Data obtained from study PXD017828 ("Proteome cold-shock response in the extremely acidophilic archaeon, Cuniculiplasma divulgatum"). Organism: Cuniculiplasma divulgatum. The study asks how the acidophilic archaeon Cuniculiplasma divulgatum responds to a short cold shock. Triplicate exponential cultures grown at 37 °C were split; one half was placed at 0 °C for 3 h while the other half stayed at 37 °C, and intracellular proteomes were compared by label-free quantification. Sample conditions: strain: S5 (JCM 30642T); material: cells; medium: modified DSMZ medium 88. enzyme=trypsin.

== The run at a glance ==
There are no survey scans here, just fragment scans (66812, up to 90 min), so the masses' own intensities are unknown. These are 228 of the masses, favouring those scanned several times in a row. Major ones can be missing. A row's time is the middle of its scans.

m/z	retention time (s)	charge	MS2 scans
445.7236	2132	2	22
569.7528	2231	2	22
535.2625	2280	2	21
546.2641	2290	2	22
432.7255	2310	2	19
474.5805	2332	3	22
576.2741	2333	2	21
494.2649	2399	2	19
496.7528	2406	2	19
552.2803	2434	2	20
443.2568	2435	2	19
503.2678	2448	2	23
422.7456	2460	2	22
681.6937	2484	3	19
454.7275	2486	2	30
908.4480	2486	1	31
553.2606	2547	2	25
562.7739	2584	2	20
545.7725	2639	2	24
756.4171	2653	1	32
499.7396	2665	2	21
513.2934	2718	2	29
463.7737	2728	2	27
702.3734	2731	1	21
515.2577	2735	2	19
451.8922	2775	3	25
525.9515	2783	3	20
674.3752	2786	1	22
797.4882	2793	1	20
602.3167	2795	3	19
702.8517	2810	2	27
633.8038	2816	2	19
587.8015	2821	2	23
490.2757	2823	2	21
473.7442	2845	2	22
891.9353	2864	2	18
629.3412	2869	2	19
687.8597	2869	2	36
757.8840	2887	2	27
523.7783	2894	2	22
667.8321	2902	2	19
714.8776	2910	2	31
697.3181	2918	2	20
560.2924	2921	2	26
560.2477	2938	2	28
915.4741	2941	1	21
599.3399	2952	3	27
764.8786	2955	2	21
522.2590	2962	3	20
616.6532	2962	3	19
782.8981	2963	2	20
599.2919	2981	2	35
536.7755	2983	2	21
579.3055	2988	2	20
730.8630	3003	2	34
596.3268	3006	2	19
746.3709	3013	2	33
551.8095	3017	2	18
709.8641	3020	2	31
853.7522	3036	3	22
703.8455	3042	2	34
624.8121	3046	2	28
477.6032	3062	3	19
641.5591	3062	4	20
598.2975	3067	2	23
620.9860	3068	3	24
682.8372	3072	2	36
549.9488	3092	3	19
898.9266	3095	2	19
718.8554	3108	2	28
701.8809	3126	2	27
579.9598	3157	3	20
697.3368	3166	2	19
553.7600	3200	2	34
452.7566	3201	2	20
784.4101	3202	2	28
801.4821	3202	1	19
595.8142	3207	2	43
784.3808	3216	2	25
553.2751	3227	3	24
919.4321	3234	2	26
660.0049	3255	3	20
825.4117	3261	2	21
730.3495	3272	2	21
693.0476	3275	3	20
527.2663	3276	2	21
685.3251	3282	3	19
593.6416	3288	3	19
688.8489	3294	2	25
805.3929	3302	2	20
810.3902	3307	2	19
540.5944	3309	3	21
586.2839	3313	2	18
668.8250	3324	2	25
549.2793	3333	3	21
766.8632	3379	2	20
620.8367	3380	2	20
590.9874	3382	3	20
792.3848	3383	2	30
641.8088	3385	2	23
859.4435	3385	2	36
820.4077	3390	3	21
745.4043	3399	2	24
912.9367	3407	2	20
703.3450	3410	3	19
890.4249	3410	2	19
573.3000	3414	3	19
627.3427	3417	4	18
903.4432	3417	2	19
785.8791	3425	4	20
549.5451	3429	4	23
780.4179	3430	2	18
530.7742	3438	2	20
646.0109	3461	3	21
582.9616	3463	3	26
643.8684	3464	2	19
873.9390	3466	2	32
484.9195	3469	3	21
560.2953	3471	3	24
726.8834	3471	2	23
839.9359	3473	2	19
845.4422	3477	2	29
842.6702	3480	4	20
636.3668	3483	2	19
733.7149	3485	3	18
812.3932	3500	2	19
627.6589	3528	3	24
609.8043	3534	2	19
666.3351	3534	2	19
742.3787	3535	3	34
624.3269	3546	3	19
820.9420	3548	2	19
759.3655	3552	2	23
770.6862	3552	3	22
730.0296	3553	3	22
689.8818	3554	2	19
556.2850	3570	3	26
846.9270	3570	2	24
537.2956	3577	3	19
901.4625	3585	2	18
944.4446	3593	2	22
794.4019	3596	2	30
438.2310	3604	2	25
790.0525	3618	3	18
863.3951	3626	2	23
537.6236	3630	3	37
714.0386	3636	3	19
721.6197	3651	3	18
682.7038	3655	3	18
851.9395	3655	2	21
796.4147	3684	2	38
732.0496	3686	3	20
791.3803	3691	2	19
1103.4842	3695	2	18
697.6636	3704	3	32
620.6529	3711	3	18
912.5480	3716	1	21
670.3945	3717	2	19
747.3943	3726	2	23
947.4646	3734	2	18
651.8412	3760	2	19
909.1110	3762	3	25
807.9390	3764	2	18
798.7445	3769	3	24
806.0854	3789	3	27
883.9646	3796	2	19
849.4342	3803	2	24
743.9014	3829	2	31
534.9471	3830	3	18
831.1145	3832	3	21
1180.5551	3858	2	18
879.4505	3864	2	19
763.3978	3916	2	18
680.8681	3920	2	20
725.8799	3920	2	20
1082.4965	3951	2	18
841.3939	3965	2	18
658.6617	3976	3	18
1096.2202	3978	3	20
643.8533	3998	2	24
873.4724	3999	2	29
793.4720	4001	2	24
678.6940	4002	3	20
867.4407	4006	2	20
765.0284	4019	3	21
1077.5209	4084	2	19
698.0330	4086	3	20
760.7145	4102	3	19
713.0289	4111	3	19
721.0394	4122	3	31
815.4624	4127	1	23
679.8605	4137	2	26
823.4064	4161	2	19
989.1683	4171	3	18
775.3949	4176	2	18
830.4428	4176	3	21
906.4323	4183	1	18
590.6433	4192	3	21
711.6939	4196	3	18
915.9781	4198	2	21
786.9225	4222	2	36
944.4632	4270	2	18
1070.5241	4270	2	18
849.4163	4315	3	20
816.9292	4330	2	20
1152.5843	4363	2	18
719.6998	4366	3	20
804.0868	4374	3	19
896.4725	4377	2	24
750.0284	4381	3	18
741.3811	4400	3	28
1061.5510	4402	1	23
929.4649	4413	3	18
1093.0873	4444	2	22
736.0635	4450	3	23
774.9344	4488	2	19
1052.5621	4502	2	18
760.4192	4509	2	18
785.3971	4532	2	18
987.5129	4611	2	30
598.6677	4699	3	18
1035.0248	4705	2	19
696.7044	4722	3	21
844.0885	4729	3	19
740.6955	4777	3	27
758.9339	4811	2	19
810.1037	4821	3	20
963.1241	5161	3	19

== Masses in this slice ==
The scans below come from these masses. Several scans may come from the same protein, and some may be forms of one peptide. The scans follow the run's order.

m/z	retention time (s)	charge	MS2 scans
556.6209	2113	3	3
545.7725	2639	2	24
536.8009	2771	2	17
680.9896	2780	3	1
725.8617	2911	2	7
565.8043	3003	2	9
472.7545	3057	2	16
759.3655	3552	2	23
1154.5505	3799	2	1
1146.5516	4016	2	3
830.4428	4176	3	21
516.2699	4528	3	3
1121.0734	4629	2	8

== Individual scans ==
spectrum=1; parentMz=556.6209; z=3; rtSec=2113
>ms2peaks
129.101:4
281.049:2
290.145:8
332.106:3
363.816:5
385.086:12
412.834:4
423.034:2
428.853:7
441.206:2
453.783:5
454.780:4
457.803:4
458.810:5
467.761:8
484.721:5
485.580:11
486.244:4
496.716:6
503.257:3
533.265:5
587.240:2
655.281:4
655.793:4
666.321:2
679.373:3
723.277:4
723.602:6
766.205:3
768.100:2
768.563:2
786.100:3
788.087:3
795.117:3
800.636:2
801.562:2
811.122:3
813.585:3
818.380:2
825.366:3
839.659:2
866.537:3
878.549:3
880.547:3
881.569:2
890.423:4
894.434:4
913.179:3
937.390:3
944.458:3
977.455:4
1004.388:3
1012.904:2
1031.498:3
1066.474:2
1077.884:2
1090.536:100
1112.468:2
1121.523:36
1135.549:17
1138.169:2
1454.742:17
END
Leading candidate: VNPPTKHEVYEAQR
Confidence: 90%
Also possible: none
Labelled peaks: y4 = 503.257, y5 +Y = 666.321, y7 +EV = 894.434, y8 +H = 1031.498, y12 = 1454.742

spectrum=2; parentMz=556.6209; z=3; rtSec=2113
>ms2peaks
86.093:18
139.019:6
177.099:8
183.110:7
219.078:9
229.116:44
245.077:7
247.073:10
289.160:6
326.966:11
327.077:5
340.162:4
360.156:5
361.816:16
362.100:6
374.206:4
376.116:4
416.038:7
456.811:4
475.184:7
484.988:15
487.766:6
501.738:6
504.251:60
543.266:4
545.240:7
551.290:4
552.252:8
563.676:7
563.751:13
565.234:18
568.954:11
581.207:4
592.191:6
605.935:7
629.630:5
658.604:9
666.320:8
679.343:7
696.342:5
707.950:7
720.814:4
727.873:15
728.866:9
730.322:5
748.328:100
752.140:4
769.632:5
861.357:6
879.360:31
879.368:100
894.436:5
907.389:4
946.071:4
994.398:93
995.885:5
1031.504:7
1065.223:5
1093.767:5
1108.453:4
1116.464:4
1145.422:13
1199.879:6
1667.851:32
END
The same precursor as scan 1 and at about the same time. The peaks in common include scan 1's y5, y7 and y8.
Leading candidate: VNPPTKHEVYEAQR
Confidence: 90%
Also possible: none
Labelled peaks: y5 = 666.320, y7 +EV = 894.436, y8 +H = 1031.504, y11^2+ +PTK = 679.343, y12^2+ +P = 727.873, precursor = 1667.851

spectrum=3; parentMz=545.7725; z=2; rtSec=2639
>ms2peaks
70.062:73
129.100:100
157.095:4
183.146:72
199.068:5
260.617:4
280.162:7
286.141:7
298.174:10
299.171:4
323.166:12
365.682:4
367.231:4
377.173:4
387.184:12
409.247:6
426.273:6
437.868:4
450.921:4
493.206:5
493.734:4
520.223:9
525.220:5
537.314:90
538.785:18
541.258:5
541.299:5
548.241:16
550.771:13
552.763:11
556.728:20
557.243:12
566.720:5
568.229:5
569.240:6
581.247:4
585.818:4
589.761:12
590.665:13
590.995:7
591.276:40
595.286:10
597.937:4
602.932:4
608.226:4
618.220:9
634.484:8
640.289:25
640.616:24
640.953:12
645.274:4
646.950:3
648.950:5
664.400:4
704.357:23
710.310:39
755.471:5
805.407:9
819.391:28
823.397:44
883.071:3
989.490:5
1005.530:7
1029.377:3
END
Leading candidate: TGLDIGEETR
Confidence: 90%
Also possible: none
Labelled peaks: y5 = 591.276, y6 +I = 704.357, y7 +D = 819.391, y9 +GL = 989.490, b4 = 387.184

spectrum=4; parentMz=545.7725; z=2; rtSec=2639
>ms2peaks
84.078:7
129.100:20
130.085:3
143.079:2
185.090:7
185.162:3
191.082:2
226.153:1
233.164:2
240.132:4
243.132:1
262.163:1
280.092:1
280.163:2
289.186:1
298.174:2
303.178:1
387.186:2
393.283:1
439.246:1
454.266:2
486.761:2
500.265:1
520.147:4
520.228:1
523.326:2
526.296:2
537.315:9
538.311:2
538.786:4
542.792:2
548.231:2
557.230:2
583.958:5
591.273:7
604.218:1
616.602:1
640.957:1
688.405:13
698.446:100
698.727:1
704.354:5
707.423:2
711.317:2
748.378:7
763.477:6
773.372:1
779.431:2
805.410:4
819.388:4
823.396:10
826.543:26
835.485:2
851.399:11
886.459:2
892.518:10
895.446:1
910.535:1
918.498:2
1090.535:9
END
The same precursor as scan 3 and at about the same time. The peaks in common include that scan's b4, y5, y6 and y7.
Leading candidate: TGLDIGEETR
Confidence: 90%
Also possible: none
Labelled peaks: y5 = 591.273, y6 +I = 704.354, y7 +D = 819.388, b4 = 387.186, b5 +I = 500.265, precursor = 1090.535

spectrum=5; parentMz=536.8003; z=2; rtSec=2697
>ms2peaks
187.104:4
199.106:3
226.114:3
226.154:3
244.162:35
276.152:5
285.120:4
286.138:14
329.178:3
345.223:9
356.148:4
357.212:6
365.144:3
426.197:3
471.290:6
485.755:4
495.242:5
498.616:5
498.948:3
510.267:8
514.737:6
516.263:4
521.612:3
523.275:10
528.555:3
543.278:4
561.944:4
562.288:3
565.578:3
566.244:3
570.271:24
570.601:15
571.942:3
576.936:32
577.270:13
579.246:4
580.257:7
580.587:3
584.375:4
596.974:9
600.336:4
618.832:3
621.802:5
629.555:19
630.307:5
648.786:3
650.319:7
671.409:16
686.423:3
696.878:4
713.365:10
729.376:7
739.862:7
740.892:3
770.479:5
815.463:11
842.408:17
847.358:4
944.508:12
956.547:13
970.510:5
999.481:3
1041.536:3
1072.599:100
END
Leading candidate: KEELLDGIR
Confidence: 90%
Also possible: none
Labelled peaks: y3 +GIR = 345.223, y6 +LLD = 686.423, y7 +E = 815.463, y8 +E = 944.508, precursor = 1072.599

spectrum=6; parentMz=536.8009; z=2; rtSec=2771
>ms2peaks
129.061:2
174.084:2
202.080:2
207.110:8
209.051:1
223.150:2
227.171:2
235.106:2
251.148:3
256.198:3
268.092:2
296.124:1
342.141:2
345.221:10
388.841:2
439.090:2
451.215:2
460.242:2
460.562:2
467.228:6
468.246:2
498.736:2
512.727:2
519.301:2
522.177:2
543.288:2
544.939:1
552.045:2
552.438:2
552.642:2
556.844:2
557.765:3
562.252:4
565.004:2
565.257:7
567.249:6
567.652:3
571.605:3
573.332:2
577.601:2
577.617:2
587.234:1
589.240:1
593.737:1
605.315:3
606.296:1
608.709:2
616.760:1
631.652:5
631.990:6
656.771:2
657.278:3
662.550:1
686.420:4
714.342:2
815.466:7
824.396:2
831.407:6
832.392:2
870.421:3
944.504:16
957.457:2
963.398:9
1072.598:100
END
The same precursor as scan 5. The peaks in common include scan 5's y3, y6, y7 and y8.
Leading candidate: KEELLDGIR
Confidence: 90%
Also possible: none
Labelled peaks: y3 +GIR = 345.221, y5 +LD = 573.332, y6 +L = 686.420, y7 +E = 815.466, y8 +E = 944.504, precursor = 1072.598

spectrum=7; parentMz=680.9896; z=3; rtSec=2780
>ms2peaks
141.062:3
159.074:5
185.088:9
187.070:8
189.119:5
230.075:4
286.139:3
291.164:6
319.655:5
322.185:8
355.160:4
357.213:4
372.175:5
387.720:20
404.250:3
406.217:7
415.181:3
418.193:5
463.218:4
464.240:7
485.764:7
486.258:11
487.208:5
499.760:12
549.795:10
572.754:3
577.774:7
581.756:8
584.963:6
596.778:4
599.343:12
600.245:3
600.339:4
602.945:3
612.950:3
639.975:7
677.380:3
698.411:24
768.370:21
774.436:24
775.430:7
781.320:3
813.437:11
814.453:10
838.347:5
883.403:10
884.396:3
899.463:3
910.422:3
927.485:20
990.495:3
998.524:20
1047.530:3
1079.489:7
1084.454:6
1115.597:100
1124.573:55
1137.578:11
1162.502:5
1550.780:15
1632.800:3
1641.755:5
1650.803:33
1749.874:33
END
Leading candidate: unassigned

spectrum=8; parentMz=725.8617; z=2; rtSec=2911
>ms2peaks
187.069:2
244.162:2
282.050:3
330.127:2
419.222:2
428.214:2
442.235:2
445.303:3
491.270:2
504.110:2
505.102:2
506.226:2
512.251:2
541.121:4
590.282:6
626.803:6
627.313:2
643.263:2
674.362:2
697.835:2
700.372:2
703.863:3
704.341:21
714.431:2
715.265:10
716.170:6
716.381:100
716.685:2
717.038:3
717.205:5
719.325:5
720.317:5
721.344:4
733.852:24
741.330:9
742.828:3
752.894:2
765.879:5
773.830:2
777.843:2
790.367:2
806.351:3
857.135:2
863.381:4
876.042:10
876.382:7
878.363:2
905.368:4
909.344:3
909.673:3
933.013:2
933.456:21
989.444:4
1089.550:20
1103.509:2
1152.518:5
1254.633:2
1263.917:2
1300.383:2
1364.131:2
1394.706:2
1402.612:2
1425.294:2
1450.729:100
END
Leading candidate: no confident match

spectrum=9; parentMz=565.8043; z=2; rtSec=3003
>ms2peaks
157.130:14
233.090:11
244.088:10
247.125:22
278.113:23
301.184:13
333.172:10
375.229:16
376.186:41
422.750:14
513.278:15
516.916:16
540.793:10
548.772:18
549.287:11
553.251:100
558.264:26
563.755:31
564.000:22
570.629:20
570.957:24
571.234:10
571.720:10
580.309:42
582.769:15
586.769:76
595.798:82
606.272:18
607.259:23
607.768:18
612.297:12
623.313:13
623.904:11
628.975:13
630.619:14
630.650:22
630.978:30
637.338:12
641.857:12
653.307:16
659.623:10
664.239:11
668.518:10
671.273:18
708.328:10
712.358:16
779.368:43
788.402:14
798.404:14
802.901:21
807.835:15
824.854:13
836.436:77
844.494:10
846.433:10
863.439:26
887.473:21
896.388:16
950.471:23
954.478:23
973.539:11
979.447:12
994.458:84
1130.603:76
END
Leading candidate: unidentified

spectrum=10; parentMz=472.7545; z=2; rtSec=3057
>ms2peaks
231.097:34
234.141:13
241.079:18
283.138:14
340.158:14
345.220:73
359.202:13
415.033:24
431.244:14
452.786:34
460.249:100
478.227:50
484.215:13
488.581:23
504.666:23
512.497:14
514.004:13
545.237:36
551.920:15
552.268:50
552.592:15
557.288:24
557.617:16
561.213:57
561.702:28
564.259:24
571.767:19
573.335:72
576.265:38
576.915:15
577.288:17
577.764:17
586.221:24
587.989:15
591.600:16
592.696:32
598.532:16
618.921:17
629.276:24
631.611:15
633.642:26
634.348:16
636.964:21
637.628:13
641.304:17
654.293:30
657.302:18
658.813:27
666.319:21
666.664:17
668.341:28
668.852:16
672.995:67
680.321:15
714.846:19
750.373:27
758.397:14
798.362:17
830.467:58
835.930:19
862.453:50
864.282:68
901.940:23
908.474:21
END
Leading candidate: EELLDGIR
Confidence: 70%
Also possible: other (prob. 30%)
Labelled peaks: y3 +GIR = 345.220, y4 +D = 460.249, y5 +L = 573.335, b6 = 657.302, b2-H2O = 241.079, a2 = 231.097

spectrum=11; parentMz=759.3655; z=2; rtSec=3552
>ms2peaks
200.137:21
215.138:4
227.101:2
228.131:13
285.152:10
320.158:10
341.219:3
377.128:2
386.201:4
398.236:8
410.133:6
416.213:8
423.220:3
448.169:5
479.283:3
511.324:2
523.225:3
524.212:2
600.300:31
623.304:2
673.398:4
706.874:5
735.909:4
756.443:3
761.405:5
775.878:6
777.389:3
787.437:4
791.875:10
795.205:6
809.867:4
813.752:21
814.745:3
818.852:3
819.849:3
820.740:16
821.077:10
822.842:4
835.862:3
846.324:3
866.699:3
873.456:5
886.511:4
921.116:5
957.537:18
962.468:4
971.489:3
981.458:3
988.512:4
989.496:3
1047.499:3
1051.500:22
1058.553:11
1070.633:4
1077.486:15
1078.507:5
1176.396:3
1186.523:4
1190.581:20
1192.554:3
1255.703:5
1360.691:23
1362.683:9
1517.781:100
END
Leading candidate: no reliable match

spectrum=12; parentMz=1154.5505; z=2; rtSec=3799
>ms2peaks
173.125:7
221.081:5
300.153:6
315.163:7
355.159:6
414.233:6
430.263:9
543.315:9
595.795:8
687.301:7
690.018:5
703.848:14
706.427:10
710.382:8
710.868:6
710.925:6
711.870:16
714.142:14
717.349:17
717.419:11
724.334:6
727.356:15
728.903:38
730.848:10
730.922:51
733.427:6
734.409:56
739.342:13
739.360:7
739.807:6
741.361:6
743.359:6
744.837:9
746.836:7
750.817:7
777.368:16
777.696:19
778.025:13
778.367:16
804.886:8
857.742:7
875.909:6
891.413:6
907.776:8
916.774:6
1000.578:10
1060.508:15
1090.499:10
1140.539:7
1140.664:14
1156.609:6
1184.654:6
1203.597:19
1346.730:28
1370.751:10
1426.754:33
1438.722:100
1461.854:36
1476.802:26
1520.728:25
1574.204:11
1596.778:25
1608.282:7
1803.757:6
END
Leading candidate: SINVIGSESM[Oxidation]AIC[Carbamidomethyl]NWEAPSVK
Confidence: 90%
Also possible: none
Labelled peaks: y4 = 430.263, y9 = 1090.499, y10 +I = 1203.597, y16^2+ = 891.413, b3 +SIN = 315.163, b4 +V = 414.233, a2 = 173.125

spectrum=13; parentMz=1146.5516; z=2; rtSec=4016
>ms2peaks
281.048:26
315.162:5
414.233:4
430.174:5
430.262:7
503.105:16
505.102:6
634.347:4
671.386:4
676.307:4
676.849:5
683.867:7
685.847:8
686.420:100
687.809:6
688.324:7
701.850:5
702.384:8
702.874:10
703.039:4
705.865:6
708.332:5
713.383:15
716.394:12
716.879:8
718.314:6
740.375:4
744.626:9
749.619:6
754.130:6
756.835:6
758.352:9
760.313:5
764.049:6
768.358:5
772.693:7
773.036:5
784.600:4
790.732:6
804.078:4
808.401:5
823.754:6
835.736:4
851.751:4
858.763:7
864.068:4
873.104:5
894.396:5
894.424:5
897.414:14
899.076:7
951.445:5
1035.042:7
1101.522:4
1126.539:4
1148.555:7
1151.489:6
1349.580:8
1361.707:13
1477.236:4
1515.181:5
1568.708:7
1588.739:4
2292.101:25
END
Compared with scan 12, the neutral mass is about 16.00 Da lighter. Recurring here: scan 12's b3, b4 and y4.
Leading candidate: SINVIGSESMAIC[Carbamidomethyl]NWEAPSVK
Confidence: 60%
Also possible: other (prob. 40%)
Labelled peaks: y4 = 430.262, b3 +SIN = 315.162, b4 +V = 414.233, b7 +IGS = 671.386, precursor = 2292.101

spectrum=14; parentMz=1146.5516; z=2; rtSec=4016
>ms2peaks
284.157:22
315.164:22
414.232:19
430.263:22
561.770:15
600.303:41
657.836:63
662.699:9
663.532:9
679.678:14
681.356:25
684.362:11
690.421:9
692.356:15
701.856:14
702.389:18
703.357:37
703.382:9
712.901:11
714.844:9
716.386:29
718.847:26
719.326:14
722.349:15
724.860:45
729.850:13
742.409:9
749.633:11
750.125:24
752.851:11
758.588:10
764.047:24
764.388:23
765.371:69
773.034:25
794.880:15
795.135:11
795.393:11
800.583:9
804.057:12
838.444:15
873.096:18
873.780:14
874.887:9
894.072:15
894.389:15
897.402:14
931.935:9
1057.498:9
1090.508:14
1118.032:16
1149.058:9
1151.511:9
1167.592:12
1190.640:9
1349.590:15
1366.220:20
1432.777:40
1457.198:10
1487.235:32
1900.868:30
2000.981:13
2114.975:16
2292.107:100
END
Relative to scan 12, the neutral mass is about 16.00 Da lighter. Shared peaks include scan 12's b3, b4, y4 and y9.
Leading candidate: SINVIGSESMAIC[Carbamidomethyl]NWEAPSVK
Confidence: 60%
Also possible: other (prob. 40%)
Labelled peaks: y4 = 430.263, y9 = 1090.508, b3 +SIN = 315.164, b4 +V = 414.232, y16-NH3^2+ = 874.887, precursor = 2292.107

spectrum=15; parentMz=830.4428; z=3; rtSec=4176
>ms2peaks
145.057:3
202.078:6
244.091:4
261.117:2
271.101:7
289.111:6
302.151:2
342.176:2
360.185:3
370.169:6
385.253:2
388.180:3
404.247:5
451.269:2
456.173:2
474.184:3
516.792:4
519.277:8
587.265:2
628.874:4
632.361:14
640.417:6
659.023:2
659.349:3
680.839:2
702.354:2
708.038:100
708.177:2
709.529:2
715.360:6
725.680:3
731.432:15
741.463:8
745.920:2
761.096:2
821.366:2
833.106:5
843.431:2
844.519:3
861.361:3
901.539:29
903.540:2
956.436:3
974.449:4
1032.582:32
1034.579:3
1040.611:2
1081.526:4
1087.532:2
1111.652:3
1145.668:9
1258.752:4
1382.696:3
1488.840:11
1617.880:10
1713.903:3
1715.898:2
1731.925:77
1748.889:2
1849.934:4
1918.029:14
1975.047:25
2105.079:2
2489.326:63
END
Leading candidate: LNNIDREPEPSIADALTGVVPLR
Confidence: 90%
Also possible: none
Labelled peaks: y3 +PLR = 385.253, y6 +GVV = 640.417, y7 +T = 741.463, y10 +DAL = 1040.611, y11 +A = 1111.652, b3 +LNN = 342.176, b9 = 1081.526, b16 = 1748.889, b17 +T = 1849.934, b20 +GVV = 2105.079, y16-NH3 = 1617.880, b12-H2O^2+ = 680.839, precursor = 2489.326

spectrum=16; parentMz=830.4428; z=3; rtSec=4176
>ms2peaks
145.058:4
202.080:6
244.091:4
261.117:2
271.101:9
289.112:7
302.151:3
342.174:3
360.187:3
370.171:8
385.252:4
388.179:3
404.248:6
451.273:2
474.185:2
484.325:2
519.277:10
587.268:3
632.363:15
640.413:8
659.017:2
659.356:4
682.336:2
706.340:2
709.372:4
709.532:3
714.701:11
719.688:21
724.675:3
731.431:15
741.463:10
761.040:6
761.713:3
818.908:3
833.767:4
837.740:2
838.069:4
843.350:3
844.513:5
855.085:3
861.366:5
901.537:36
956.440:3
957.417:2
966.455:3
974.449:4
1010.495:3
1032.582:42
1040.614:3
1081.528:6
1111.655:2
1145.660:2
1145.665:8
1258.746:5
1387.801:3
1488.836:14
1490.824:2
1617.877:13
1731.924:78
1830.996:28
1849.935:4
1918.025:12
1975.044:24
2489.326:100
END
The same precursor as scan 15 and at about the same time. Recurring here: scan 15's b3, b9, b17, y3, y6, y7, y10 and y11.
Leading candidate: LNNIDREPEPSIADALTGVVPLR
Confidence: 90%
Also possible: none
Labelled peaks: y3 +PLR = 385.252, y4 +V = 484.325, y6 +GV = 640.413, y7 +T = 741.463, y10 +DAL = 1040.614, y11 +A = 1111.655, b3 +LNN = 342.174, b9 = 1081.528, b17 = 1849.935, y16-NH3 = 1617.877, b6-NH3 = 709.372, precursor = 2489.326

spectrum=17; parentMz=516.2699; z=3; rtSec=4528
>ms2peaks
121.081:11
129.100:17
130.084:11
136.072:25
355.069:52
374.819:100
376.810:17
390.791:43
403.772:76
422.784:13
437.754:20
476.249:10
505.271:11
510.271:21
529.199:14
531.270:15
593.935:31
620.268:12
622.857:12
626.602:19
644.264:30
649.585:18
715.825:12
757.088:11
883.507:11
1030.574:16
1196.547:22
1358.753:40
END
Leading candidate: GMNTLFSFLNFKK
Confidence: 80%
Also possible: other (prob. 20%)
Labelled peaks: y7 = 883.507, y8 +F = 1030.574, y10^2+ +TL = 622.857, y11 +N = 1358.753, y1-NH3 = 130.084, precursor-H2O^3+ = 510.271

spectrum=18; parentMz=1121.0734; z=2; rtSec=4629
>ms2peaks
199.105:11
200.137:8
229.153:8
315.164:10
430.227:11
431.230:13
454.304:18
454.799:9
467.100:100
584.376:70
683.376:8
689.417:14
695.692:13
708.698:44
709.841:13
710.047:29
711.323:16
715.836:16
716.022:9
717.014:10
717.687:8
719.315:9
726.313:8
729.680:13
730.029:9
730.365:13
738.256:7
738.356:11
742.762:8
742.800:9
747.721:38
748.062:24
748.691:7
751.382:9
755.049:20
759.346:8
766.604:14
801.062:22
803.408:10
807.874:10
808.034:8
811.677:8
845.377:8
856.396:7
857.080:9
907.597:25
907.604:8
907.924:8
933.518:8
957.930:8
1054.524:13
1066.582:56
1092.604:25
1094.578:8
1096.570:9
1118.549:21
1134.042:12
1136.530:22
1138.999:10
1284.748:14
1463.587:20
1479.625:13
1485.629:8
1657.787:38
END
Leading candidate: NTVSNYDYFETPLIPLNLK
Confidence: 50%
Also possible: NTVSNYDYFETPIIPINLK (prob. 10%); other (prob. 40%)
Labelled peaks (first sequence): y5 = 584.376, y8 +PLI = 907.597, y11 +FET = 1284.748, b3 +NTV = 315.164, b14 = 1657.787

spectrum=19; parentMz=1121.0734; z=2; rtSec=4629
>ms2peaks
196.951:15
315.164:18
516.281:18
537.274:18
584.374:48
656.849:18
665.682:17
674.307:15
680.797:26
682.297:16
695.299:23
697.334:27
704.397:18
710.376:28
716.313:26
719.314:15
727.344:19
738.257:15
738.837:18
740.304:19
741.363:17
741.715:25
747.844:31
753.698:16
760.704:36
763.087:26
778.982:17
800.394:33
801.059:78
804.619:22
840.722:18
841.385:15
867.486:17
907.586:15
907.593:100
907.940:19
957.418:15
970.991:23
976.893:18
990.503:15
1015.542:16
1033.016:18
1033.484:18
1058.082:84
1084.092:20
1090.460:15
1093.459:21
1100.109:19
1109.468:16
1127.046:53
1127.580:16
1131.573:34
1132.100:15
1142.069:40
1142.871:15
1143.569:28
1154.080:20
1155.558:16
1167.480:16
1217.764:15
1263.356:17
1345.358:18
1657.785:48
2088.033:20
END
Leading candidate: NTVSNYDYFETPLIPLNLK
Confidence: 50%
Also possible: NTVSNYDYFETPIIPINLK (prob. 10%); other (prob. 40%)
Labelled peaks (first sequence): y5 = 584.374, y8 +PLI = 907.593, b3 +NTV = 315.164, b14 = 1657.785

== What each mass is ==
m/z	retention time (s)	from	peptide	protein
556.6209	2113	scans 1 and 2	VNPPTKHEVYEAQR	Uncharacterized protein (A0A1N5VYV9)
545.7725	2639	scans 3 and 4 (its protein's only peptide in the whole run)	TGLDIGEETR	Glycerophosphoryl diester phosphodiesterase (A0A1N5TE42) (rests on one peptide)
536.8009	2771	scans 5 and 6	KEELLDGIR	Predicted transcriptional regulator (A0A1N5WD97)
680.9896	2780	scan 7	unassigned	-
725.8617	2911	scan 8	unassigned	-
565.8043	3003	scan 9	unassigned	-
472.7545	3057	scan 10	EELLDGIR (uncertain)	Predicted transcriptional regulator (A0A1N5WD97), if the peptide is right
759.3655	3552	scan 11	unassigned	-
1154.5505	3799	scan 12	SINVIGSESM[Oxidation]AIC[Carbamidomethyl]NWEAPSVK	Uncharacterized protein (A0A1N5VYV9)
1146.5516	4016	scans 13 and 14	SINVIGSESMAIC[Carbamidomethyl]NWEAPSVK (uncertain)	Uncharacterized protein (A0A1N5VYV9), if the peptide is right
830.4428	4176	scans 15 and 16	LNNIDREPEPSIADALTGVVPLR	Threonine synthase and cysteate synthase (A0A1N5VIL7)
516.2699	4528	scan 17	GMNTLFSFLNFKK (uncertain)	Threonine synthase and cysteate synthase (A0A1N5VIL7), if the peptide is right
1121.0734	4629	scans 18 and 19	NTVSNYDYFETPLIPLNLK (uncertain)	Threonine synthase and cysteate synthase (A0A1N5VIL7), if the peptide is right

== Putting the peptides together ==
- Scans 1, 2 and 12: 2 peptides of Uncharacterized protein (CPM_1572, A0A1N5VYV9). These scans cover residues 42-62 and 71-84 of its 86 residues. Scans 13 and 14 may belong here too.